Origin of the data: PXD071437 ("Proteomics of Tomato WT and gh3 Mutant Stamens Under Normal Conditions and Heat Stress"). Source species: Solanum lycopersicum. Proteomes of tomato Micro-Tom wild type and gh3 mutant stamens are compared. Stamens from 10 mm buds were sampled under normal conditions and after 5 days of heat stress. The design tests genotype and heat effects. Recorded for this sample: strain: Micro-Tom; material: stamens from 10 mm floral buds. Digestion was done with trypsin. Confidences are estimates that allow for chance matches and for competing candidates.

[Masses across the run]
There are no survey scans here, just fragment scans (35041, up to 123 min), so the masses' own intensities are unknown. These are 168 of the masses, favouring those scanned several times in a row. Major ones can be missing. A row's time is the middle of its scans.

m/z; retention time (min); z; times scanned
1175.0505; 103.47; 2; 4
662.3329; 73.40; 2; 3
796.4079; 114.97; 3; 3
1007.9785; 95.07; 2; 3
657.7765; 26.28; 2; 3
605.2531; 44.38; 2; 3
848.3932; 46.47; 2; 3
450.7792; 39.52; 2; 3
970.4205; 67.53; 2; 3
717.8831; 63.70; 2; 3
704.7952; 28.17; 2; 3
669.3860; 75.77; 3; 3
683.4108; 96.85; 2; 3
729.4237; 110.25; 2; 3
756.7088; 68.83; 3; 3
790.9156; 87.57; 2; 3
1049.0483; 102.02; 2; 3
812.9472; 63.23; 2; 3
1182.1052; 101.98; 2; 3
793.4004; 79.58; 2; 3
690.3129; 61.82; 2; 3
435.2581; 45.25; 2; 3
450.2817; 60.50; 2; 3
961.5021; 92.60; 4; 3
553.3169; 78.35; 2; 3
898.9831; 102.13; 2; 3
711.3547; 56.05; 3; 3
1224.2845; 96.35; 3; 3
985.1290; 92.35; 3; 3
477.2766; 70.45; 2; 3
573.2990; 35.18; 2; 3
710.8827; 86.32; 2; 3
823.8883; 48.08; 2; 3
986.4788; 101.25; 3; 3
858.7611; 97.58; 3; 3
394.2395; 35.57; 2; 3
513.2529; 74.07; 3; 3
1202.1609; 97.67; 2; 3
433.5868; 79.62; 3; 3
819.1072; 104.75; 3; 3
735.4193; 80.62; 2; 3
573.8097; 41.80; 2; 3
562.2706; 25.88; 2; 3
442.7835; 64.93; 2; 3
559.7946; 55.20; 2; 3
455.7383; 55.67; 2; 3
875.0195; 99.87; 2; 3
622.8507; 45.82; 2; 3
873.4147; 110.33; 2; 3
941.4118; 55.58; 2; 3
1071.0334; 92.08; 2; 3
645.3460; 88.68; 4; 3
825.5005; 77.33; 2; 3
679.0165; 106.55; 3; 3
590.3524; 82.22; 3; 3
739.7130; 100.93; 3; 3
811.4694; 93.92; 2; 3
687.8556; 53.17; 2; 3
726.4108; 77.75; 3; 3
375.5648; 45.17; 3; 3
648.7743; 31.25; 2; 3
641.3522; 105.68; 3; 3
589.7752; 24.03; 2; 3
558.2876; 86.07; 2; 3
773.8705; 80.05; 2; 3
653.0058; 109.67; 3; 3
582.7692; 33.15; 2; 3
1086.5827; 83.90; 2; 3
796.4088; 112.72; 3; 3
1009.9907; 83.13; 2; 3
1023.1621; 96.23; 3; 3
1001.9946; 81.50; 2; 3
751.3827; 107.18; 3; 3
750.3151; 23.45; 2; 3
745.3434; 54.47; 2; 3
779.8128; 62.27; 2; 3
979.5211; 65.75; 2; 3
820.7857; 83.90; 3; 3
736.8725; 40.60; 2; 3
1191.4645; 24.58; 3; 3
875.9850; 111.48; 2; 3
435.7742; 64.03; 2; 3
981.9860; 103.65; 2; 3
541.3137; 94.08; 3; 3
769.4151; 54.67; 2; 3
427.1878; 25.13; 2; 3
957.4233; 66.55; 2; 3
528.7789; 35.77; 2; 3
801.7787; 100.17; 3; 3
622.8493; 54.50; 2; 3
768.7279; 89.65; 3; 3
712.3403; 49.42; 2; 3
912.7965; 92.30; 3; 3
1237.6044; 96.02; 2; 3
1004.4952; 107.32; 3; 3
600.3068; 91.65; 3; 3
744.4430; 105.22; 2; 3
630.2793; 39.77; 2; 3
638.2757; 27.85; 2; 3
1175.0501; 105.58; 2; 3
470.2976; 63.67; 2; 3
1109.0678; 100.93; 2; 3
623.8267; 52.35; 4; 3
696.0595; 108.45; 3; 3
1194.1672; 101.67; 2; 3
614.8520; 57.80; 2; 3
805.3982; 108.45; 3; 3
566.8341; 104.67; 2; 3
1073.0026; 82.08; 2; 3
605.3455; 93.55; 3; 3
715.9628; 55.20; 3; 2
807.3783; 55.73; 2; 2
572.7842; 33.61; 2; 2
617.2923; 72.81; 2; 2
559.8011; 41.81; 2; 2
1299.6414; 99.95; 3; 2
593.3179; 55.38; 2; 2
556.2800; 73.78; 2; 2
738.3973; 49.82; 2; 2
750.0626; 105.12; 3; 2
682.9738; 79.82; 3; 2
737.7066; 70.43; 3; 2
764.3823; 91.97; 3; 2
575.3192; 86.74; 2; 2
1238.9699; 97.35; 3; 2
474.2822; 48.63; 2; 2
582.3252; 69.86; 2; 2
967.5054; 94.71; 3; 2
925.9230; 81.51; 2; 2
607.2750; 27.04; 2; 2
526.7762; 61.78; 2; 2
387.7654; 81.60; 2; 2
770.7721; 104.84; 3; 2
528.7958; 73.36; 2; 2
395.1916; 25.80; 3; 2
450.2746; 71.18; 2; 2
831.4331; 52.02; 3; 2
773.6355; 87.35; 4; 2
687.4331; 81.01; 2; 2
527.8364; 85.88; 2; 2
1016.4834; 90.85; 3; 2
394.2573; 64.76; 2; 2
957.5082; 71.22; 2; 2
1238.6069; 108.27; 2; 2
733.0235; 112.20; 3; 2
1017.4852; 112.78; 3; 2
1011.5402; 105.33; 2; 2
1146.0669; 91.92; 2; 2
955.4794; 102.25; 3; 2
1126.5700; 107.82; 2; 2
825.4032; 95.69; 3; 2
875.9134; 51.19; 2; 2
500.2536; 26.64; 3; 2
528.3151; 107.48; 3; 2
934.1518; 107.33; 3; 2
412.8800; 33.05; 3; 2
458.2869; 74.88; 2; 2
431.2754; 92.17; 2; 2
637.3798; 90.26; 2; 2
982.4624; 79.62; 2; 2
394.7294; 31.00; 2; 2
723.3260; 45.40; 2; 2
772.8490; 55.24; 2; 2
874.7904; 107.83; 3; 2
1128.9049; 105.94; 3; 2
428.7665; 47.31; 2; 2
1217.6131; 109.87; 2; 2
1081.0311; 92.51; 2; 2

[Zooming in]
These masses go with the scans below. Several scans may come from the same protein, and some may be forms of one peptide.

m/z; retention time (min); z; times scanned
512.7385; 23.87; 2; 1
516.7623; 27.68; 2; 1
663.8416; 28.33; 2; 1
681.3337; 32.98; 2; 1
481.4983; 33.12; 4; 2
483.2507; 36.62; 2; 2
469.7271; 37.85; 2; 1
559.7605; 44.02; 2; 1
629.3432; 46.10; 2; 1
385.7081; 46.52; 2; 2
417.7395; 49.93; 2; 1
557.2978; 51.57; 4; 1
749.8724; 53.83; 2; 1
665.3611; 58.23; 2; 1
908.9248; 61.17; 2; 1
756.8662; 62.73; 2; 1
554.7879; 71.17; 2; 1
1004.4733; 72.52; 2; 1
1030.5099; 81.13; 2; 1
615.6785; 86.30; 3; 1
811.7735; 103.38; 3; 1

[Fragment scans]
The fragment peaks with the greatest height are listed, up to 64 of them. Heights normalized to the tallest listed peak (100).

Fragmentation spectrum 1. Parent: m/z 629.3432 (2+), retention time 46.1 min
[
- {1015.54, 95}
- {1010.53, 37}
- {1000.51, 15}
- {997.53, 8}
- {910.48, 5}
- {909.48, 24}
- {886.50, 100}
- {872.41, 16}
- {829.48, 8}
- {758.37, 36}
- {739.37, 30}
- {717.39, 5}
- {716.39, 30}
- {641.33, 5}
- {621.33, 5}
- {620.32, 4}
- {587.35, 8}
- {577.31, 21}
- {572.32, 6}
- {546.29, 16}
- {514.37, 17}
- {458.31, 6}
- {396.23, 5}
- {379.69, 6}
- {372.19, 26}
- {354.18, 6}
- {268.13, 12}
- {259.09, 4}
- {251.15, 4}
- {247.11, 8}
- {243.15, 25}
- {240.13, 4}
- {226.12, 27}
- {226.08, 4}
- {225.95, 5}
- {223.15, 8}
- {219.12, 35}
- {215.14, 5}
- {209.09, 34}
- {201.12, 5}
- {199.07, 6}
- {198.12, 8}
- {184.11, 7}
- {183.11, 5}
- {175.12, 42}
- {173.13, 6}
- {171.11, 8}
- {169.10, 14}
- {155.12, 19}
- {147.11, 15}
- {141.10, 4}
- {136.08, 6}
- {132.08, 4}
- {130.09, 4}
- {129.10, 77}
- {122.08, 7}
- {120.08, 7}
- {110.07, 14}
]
Candidate peptides:
#1 NKEGIEEVIAR	99%
Matched peaks: y1 at 175.12; y4 at 458.31; y5 at 587.35; y6 at 716.39; y7 at 829.48; y8 at 886.50; y9 at 1015.54; y10²⁺ at 572.32; b2 at 243.15; b3 at 372.19; y9-H2O at 997.53; b2-NH3 at 226.12; b3-H2O at 354.18

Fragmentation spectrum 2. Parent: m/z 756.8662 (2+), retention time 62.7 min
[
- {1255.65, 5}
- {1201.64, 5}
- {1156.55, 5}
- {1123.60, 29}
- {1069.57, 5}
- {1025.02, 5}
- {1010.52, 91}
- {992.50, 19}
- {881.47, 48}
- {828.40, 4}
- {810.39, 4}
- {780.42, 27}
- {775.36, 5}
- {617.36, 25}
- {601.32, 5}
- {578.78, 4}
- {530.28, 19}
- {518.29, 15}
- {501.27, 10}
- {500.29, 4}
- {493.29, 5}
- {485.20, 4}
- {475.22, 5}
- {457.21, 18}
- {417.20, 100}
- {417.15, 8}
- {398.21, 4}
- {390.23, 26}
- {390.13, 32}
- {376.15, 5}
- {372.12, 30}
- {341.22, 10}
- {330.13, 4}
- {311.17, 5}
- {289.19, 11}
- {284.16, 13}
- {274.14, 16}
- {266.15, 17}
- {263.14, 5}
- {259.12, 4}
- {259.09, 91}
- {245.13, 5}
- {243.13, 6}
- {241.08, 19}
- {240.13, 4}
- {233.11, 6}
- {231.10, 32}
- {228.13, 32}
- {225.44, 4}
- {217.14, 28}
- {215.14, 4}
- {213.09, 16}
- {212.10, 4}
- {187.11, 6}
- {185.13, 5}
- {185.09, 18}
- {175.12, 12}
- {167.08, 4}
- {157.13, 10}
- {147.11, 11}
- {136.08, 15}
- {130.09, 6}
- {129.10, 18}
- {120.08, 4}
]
Candidate peptides:
#1 EEMIETYVQTAAK	99%
Matched peaks: y1 at 147.11; y3 at 289.19; y4 at 390.23; y5 at 518.29; y6 at 617.36; y7 at 780.42; y8 at 881.47; y9 at 1010.52; y10 at 1123.60; b2 at 259.09; b3 at 390.13; y1-H2O at 129.10; y1-NH3 at 130.09; y5-H2O at 500.29; y5-NH3 at 501.27; y9-H2O at 992.50; b2-H2O at 241.08; b3-H2O at 372.12; b4-H2O at 485.20; a2 at 231.10; internal-IE-CO at 215.14; internal-MI-CO at 217.14; internal-VQ at 228.13; internal-IE at 243.13; internal-MI at 245.13; internal-YV at 263.14; internal-MIET at 475.22; immonium Y at 136.08

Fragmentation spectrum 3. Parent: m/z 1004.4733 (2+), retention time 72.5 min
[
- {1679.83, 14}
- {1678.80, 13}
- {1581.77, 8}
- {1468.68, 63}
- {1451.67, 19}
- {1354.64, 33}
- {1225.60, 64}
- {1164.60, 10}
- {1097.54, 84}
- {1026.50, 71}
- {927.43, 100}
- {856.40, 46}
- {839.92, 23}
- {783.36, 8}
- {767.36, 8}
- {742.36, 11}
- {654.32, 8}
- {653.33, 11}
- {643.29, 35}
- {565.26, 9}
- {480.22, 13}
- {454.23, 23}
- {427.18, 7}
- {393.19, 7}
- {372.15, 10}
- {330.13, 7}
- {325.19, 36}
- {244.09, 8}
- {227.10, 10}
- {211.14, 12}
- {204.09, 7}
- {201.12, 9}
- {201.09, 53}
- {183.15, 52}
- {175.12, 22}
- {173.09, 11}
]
Candidate peptides:
#1 AEEPINEQAVANVYSSMR	99%
Matched peaks: y1 at 175.12; y3 at 393.19; y4 at 480.22; y5 at 643.29; y6 at 742.36; y7 at 856.40; y8 at 927.43; y9 at 1026.50; y10 at 1097.54; y11 at 1225.60; y12 at 1354.64; y13 at 1468.68; y14 at 1581.77; y15 at 1678.80; y15²⁺ at 839.92; b2 at 201.09; b3 at 330.13; b4 at 427.18; b6 at 654.32; b7 at 783.36; y13-NH3 at 1451.67; a2 at 173.09; internal-PI-CO at 183.15; internal-PI at 211.14; internal-EP at 227.10; internal-NE at 244.09; internal-PIN at 325.19; internal-NEQ at 372.15; internal-EPIN at 454.23; internal-PINEQA at 653.33

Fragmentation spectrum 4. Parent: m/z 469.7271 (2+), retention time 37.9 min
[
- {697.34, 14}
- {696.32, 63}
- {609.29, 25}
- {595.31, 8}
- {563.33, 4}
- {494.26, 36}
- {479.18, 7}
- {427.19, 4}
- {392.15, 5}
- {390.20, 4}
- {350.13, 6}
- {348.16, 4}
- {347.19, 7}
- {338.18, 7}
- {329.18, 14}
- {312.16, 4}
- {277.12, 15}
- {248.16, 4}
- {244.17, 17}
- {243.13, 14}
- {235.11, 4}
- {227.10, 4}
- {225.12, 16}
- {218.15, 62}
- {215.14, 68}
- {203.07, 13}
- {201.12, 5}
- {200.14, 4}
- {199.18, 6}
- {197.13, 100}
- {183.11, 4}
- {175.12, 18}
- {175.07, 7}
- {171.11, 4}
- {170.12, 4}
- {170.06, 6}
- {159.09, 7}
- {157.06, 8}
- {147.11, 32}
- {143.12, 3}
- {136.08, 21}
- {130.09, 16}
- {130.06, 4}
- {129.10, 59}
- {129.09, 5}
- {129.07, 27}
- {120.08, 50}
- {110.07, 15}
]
Candidate peptides:
#1 EISDFEAK	99%
Matched peaks: y1 at 147.11; y2 at 218.15; y3 at 347.19; y4 at 494.26; y5 at 609.29; y6 at 696.32; b2 at 243.13; y1-H2O at 129.10; y1-NH3 at 130.09; y2-H2O at 200.14; y2-NH3 at 201.12; y3-H2O at 329.18; b2-H2O at 225.12; b3-H2O at 312.16; b4-H2O at 427.19; a2 at 215.14; internal-SD-CO at 175.07; internal-SD at 203.07; internal-FE at 277.12; internal-FEA at 348.16; internal-SDF at 350.13; internal-DFE at 392.15; internal-SDFE at 479.18; immonium F at 120.08

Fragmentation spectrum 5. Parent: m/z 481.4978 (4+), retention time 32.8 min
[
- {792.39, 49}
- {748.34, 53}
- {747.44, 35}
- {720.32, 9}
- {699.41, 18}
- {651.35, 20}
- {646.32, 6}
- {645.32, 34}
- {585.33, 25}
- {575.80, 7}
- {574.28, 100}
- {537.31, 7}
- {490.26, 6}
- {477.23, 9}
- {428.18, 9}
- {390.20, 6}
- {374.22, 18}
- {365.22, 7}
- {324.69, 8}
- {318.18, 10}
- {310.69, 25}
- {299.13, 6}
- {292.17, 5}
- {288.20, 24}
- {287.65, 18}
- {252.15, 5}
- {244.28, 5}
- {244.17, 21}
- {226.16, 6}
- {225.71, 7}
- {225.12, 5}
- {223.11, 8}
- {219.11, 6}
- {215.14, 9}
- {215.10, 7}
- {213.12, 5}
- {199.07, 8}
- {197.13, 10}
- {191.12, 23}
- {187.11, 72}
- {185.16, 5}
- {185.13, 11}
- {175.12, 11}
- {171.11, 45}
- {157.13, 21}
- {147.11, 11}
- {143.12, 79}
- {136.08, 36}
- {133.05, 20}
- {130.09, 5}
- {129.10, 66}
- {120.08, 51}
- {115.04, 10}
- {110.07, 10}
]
Candidate peptides: no reliable match

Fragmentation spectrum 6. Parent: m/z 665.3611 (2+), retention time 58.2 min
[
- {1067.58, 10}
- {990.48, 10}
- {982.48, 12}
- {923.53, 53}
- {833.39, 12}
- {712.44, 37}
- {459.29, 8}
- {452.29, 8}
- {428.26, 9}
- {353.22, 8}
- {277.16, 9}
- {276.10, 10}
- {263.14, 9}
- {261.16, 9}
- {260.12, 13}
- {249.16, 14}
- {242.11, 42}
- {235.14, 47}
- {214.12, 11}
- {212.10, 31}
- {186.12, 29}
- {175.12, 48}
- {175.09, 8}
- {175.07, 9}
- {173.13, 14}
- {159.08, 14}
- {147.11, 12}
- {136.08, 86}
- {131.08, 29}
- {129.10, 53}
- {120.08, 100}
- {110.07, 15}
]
Candidate peptides:
#1 SATFPNPGVVVNK	99%
Matched peaks: y1 at 147.11; y2 at 261.16; y4 at 459.29; y7 at 712.44; y9 at 923.53; b2 at 159.08; b3 at 260.12; y1-H2O at 129.10; b3-H2O at 242.11; a2 at 131.08; internal-VN-CO at 186.12; internal-PN at 212.10; internal-VN at 214.12; internal-PGVV at 353.22; internal-PGVVV at 452.29; immonium F at 120.08

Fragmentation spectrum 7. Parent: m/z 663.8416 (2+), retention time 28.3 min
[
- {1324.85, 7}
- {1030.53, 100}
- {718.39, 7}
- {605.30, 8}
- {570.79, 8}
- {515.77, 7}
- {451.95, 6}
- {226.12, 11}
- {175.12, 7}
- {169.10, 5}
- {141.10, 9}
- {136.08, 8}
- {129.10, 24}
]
Candidate peptides:
#1 APQPTNLNSTQR	90%
Matched peaks: y1 at 175.12; y5 at 605.30; y6 at 718.39; y9 at 1030.53; y9²⁺ at 515.77; b2 at 169.10; y10-H2O²⁺ at 570.79; a2 at 141.10; internal-PQ at 226.12

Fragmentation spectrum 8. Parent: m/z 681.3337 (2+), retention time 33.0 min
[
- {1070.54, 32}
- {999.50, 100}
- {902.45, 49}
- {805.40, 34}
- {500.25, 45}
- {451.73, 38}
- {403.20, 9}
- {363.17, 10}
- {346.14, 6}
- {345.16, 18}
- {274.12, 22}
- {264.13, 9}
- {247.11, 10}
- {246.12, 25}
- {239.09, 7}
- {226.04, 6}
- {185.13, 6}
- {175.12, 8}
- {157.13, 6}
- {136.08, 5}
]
Candidate peptides:
#1 QYAPPPQQNYR	99%
Matched peaks: y1 at 175.12; y6 at 805.40; y6²⁺ at 403.20; y7 at 902.45; y7²⁺ at 451.73; y8 at 999.50; y8²⁺ at 500.25; y9 at 1070.54; b3 at 363.17; b2-H2O at 274.12; b3-H2O at 345.16; b3-NH3 at 346.14; a2 at 264.13; immonium Y at 136.08

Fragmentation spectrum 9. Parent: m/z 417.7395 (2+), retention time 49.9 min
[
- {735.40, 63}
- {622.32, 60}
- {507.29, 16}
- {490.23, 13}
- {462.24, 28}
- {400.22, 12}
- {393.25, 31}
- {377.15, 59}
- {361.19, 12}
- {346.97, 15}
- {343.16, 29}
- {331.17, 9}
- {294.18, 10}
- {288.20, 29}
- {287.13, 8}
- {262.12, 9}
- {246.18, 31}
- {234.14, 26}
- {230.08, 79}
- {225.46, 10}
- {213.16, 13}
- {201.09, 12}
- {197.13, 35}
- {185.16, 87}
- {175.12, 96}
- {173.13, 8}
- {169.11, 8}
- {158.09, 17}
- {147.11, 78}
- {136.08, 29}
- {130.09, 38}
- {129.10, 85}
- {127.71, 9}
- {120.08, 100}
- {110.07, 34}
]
Candidate peptides:
#1 VLDNFVK	95%
Matched peaks: y1 at 147.11; y2 at 246.18; y3 at 393.25; y4 at 507.29; y5 at 622.32; y6 at 735.40; b2 at 213.16; y1-H2O at 129.10; y1-NH3 at 130.09; a2 at 185.16; internal-DN at 230.08; internal-NF at 262.12; internal-LDN at 343.16; internal-NFV at 361.19; internal-DNF at 377.15; internal-LDNF at 490.23; immonium F at 120.08

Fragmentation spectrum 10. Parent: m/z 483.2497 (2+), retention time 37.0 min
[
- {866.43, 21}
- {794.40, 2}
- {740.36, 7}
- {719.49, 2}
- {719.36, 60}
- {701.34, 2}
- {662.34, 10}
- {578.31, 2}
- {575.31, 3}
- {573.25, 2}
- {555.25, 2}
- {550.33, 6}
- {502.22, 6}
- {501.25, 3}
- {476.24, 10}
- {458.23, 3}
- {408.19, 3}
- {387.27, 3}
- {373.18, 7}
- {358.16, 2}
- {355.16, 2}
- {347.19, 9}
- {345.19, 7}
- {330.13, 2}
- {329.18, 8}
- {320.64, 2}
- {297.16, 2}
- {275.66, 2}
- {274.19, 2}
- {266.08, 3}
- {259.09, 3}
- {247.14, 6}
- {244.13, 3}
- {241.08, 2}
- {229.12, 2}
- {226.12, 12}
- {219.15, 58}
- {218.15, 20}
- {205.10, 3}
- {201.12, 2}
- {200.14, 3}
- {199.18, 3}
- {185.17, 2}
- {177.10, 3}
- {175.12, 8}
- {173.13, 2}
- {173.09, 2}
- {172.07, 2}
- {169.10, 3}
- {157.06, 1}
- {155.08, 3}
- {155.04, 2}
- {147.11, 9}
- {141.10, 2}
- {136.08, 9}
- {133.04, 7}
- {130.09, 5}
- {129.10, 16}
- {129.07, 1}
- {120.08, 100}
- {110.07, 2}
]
Candidate peptides:
#1 VFGSVEEAK	99%
Matched peaks: y1 at 147.11; y2 at 218.15; y3 at 347.19; y4 at 476.24; y5 at 575.31; y6 at 662.34; y7 at 719.36; y8 at 866.43; b2 at 247.14; y1-H2O at 129.10; y1-NH3 at 130.09; y2-H2O at 200.14; y2-NH3 at 201.12; y3-H2O at 329.18; y4-H2O at 458.23; y7-H2O at 701.34; a2 at 219.15; internal-FG-CO at 177.10; internal-FG at 205.10; internal-GSV-H2O at 226.12; internal-VE at 229.12; internal-EE-H2O at 241.08; internal-GSV at 244.13; internal-EE at 259.09; internal-EEA at 330.13; internal-VEE at 358.16; immonium F at 120.08

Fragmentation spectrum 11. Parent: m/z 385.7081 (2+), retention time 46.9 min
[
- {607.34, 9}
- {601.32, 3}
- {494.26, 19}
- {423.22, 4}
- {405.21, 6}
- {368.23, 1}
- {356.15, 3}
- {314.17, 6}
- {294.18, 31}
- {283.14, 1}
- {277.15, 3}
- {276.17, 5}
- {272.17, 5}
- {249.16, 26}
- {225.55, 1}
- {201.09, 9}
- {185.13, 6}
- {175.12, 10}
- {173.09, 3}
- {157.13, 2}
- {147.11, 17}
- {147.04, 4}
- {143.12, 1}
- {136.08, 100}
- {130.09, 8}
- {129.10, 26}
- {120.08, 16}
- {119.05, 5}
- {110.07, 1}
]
Candidate peptides: unidentified

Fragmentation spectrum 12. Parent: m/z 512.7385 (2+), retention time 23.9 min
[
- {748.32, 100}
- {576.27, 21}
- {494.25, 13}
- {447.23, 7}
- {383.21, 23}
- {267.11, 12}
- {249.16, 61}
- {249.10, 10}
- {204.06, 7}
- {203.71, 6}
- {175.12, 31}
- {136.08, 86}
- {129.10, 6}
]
Candidate peptides:
#1 YIGDEGQSR	99%
Matched peaks: y1 at 175.12; y4 at 447.23; y5 at 576.27; y7 at 748.32; a2 at 249.16; immonium Y at 136.08

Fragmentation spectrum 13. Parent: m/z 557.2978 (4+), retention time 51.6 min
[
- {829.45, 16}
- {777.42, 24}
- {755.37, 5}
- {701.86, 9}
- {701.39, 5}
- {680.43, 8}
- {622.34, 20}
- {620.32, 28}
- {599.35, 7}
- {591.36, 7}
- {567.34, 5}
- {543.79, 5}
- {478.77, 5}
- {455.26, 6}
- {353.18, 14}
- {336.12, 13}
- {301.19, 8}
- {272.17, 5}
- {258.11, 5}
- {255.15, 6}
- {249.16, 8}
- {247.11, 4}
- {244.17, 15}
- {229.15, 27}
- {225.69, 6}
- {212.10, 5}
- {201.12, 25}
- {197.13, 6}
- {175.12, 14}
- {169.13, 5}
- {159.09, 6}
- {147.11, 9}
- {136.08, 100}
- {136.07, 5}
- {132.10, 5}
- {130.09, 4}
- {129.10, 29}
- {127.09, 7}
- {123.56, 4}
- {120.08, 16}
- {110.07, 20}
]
Candidate peptides:
#1 LPASHVIHTVGPVYDANPNPK	90%
Matched peaks: y1 at 147.11; y2 at 244.17; y4 at 455.26; y7 at 755.37; b9²⁺ at 478.77; y1-H2O at 129.10; y1-NH3 at 130.09; immonium H at 110.07; immonium Y at 136.08

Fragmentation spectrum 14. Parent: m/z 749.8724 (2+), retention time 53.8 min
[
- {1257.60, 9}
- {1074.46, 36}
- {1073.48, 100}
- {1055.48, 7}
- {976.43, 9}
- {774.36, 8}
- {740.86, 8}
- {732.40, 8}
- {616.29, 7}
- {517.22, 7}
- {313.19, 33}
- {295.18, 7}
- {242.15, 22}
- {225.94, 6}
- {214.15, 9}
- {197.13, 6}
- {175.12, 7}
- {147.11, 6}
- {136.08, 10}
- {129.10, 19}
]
Candidate peptides: unassigned

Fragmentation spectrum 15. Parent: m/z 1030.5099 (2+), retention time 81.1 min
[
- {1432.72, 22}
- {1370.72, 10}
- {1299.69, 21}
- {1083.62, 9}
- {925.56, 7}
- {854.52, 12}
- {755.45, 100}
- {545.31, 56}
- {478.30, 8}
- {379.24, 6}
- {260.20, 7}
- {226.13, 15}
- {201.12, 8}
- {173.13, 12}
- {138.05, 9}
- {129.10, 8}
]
Candidate peptides:
#1 SLENDMATDSAAVPLPAVMK	90%
Matched peaks: y5 at 545.31; y7 at 755.45; y8 at 854.52; y9 at 925.56; y11 at 1083.62; y13 at 1299.69; y14 at 1370.72; b2 at 201.12; y1-H2O at 129.10; a2 at 173.13; internal-PLPA at 379.24; internal-PLPAV at 478.30

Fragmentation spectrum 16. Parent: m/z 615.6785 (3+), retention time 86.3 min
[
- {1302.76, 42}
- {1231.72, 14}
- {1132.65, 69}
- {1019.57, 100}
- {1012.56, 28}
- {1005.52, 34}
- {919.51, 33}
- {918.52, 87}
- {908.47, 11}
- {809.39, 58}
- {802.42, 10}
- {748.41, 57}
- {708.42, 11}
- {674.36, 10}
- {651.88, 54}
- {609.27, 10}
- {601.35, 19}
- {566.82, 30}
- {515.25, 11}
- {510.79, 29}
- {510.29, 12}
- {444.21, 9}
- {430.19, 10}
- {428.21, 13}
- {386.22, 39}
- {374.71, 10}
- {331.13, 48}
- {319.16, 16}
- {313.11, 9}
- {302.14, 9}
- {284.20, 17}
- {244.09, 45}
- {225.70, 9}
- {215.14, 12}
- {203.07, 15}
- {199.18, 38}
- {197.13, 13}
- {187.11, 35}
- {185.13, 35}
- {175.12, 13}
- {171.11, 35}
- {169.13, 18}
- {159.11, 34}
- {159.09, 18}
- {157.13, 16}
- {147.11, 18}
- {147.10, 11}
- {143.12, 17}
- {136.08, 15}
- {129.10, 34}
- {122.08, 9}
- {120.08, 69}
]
Candidate peptides:
#1 VSDQIAVLTGIFSKPNR	99%
Matched peaks: y1 at 175.12; y3 at 386.22; y5 at 601.35; y6 at 748.41; y6²⁺ at 374.71; y8 at 918.52; y9 at 1019.57; y9²⁺ at 510.29; y10 at 1132.65; y10²⁺ at 566.82; y11 at 1231.72; y12 at 1302.76; y12²⁺ at 651.88; y13²⁺ at 708.42; b2 at 187.11; b3 at 302.14; b4 at 430.19; a2 at 159.11; internal-AV-CO at 143.12; internal-IA-CO at 157.13; internal-AV at 171.11; internal-IA at 185.13; internal-LT-H2O at 197.13; internal-SD at 203.07; internal-LT at 215.14; internal-DQ at 244.09; internal-IAV at 284.20; internal-SDQ-H2O at 313.11; internal-SDQ at 331.13; internal-DQIA at 428.21; internal-SDQI at 444.21; immonium F at 120.08

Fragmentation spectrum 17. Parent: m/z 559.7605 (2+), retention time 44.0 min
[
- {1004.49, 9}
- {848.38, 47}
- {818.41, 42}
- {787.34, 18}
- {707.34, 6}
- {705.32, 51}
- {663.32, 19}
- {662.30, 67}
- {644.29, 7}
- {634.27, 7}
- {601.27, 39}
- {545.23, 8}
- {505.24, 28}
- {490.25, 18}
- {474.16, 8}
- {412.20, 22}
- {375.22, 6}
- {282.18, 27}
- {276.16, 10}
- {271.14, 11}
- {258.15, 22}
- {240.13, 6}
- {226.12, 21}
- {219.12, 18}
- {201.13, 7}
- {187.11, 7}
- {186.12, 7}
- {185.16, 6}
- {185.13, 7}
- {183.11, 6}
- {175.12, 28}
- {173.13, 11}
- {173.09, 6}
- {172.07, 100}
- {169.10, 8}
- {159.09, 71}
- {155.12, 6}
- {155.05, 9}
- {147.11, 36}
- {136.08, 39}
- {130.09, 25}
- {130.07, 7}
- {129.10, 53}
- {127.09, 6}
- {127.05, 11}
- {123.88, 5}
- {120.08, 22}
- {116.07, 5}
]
Candidate peptides:
#1 GNVWGDDVEK	99%
Matched peaks: y1 at 147.11; y2 at 276.16; y3 at 375.22; y4 at 490.25; y6 at 662.30; y7 at 848.38; b2 at 172.07; b3 at 271.14; y1-H2O at 129.10; y1-NH3 at 130.09; y2-H2O at 258.15; y6-H2O at 644.29; b2-NH3 at 155.05; internal-WGDD at 474.16; immonium W at 159.09

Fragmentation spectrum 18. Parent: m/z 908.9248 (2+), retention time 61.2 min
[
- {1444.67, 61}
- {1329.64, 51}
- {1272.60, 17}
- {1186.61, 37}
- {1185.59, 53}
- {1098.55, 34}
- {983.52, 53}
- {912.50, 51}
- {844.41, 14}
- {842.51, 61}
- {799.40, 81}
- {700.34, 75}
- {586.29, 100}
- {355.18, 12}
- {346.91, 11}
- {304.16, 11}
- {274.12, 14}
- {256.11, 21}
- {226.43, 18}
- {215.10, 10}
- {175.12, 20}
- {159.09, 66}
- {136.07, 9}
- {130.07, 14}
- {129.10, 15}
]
Candidate peptides:
#1 WSVDGSSDAIVNPANER	99%
Matched peaks: y1 at 175.12; y2 at 304.16; y5 at 586.29; y6 at 700.34; y7 at 799.40; y8 at 912.50; y9 at 983.52; y10 at 1098.55; y11 at 1185.59; y12 at 1272.60; y13 at 1329.64; y14 at 1444.67; b2 at 274.12; b2-H2O at 256.11; b3-H2O at 355.18; internal-VD at 215.10; immonium W at 159.09

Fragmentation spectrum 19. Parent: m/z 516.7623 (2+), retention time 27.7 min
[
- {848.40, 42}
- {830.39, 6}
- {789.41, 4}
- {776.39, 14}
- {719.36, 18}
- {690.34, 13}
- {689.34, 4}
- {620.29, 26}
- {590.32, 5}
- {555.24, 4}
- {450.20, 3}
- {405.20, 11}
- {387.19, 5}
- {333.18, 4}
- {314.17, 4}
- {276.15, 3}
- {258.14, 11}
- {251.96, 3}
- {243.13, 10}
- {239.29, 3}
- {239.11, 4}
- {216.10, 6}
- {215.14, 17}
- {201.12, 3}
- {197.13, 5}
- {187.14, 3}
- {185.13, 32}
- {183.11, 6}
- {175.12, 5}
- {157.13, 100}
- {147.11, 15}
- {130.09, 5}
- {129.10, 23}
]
Candidate peptides:
#1 LAEAEVSDAK	60%
Matched peaks: y1 at 147.11; y3 at 333.18; y7 at 719.36; y8 at 848.40; b2 at 185.13; b3 at 314.17; y1-H2O at 129.10; y1-NH3 at 130.09; y2-NH3 at 201.12; y8-H2O at 830.39; a2 at 157.13; internal-AEVS at 387.19

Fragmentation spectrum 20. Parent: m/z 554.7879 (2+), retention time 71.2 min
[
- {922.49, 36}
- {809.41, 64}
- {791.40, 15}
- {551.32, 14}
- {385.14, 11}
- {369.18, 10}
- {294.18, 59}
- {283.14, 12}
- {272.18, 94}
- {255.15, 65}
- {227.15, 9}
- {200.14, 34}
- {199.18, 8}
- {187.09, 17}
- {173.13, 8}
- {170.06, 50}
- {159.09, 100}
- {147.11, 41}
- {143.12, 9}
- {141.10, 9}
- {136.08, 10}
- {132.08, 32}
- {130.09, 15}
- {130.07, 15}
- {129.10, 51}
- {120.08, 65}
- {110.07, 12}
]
Candidate peptides:
#1 WIEESGLFK	99%
Matched peaks: y1 at 147.11; y2 at 294.18; y5 at 551.32; y7 at 809.41; y8 at 922.49; y1-H2O at 129.10; y1-NH3 at 130.09; y7-H2O at 791.40; a2 at 272.18; immonium F at 120.08; immonium W at 159.09

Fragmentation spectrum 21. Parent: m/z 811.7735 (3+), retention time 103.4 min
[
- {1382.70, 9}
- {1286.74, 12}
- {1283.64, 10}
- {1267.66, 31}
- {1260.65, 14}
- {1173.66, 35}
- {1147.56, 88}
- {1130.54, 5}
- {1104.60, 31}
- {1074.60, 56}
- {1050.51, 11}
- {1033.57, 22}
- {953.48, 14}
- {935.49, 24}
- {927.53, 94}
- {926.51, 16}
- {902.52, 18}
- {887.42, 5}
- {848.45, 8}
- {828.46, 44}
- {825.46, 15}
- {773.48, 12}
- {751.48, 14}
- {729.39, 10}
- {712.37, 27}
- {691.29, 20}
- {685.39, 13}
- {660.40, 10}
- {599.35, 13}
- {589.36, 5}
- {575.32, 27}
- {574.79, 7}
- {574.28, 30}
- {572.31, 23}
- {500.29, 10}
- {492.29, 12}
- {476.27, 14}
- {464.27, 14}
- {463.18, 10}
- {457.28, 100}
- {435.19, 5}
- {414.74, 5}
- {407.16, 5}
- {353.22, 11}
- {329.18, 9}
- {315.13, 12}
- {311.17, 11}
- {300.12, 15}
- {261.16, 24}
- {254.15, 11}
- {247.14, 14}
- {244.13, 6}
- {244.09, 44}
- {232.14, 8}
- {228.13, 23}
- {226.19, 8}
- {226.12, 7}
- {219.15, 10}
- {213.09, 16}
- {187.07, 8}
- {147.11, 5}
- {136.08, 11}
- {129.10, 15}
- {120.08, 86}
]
Candidate peptides:
#1 KFEGLPGVVFVLPDSYIDPVNK	99%
Matched peaks: y1 at 147.11; y2 at 261.16; y4 at 457.28; y5 at 572.31; y6 at 685.39; y7 at 848.45; y8 at 935.49; y9 at 1050.51; y10 at 1147.56; y10²⁺ at 574.28; y11 at 1260.65; b5 at 575.32; b7 at 729.39; b8 at 828.46; b8²⁺ at 414.74; b9 at 927.53; b9²⁺ at 464.27; b10 at 1074.60; b11 at 1173.66; b12 at 1286.74; y1-H2O at 129.10; y2-NH3 at 244.13; y10-NH3 at 1130.54; b7-NH3 at 712.37; internal-EG at 187.07; internal-PD at 213.09; internal-VF-CO at 219.15; internal-VF at 247.14; internal-PGV at 254.15; internal-PDS at 300.12; internal-PVN at 311.17; internal-PGVV at 353.22; internal-PDSY at 463.18; internal-PGVVF at 500.29; internal-PGVVFV at 599.35; internal-PDSYID at 691.29; immonium F at 120.08; immonium Y at 136.08
Another precursor seems to contribute: GDALYAMELALSLEK [z=2] - b3 at 244.09; y4 at 476.27; y5 at 589.36; y6 at 660.40; y7 at 773.48; y8 at 902.52; y10 at 1104.60; y11 at 1267.66

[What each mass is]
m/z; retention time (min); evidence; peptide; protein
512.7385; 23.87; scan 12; YIGDEGQSR; sbt3
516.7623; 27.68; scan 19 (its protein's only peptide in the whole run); LAEAEVSDAK (uncertain); DUF7032 domain-containing protein (A0A3Q7F4G3), if the peptide is right (rests on one peptide)
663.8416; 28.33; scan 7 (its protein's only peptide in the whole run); APQPTNLNSTQR; Btz domain-containing protein (A0A3Q7FV08) (rests on one peptide)
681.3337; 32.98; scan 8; QYAPPPQQNYR; MORF/ORRM1/DAG-like MORF domain-containing protein (A0A3Q7F513)
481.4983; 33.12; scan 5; not assigned; -
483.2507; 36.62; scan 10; VFGSVEEAK; MORF/ORRM1/DAG-like MORF domain-containing protein (A0A3Q7F513)
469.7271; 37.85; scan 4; EISDFEAK; Prefoldin subunit 2 (A0A3Q7GSL9)
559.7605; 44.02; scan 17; GNVWGDDVEK; Pentacotripeptide-repeat region of PRORP domain-containing protein (A0A3Q7FXI2)
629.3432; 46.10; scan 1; NKEGIEEVIAR; Prefoldin subunit 2 (A0A3Q7GSL9)
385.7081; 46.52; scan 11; not assigned; -
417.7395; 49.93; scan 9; VLDNFVK; Pentacotripeptide-repeat region of PRORP domain-containing protein (A0A3Q7FXI2)
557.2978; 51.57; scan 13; LPASHVIHTVGPVYDANPNPK; Macro domain-containing protein (A0A3Q7GJ99)
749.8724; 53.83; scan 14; not assigned; -
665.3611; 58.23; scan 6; SATFPNPGVVVNK; sbt3
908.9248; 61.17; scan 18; WSVDGSSDAIVNPANER; Macro domain-containing protein (A0A3Q7GJ99)
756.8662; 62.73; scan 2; EEMIETYVQTAAK; MORF/ORRM1/DAG-like MORF domain-containing protein (A0A3Q7F513)
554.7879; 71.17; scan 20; WIEESGLFK; Pentacotripeptide-repeat region of PRORP domain-containing protein (A0A3Q7FXI2)
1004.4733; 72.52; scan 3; AEEPINEQAVANVYSSMR; Prefoldin subunit 2 (A0A3Q7GSL9)
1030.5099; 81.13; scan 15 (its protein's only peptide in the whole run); SLENDMATDSAAVPLPAVMK; Large ribosomal subunit protein uL4 C-terminal domain-containing protein (A0A3Q7HW81) (rests on one peptide)
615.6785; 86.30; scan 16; VSDQIAVLTGIFSKPNR; Pentacotripeptide-repeat region of PRORP domain-containing protein (A0A3Q7FXI2)
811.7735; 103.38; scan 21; KFEGLPGVVFVLPDSYIDPVNK; MORF/ORRM1/DAG-like MORF domain-containing protein (A0A3Q7F513)

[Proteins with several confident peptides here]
- Scans 1, 3 and 4: 3 peptides of Prefoldin subunit 2 (LOC101246254, A0A3Q7GSL9). These scans cover residues 5-22, 81-91 and 102-109 of its 143 residues.
- Scans 2, 8, 10 and 21: 4 peptides of MORF/ORRM1/DAG-like MORF domain-containing protein (LOC101251946, A0A3Q7F513). These scans cover residues 113-134, 159-180 and 278-288 of its 460 residues.
- Scans 6 and 12: 2 peptides of Subtilisin-like protease SBT3 (sbt3, O82777). These scans cover residues 434-446 and 724-732 of its 761 residues.
- Scans 9, 16, 17 and 20: 4 peptides of Pentacotripeptide-repeat region of PRORP domain-containing protein (LOC101244824, A0A3Q7FXI2). These scans cover residues 75-91, 226-235, 269-277 and 321-327 of its 651 residues.
- Scans 13 and 18: 2 peptides of Macro domain-containing protein (LOC101264723, A0A3Q7GJ99). These scans cover residues 110-126 and 174-194 of its 273 residues.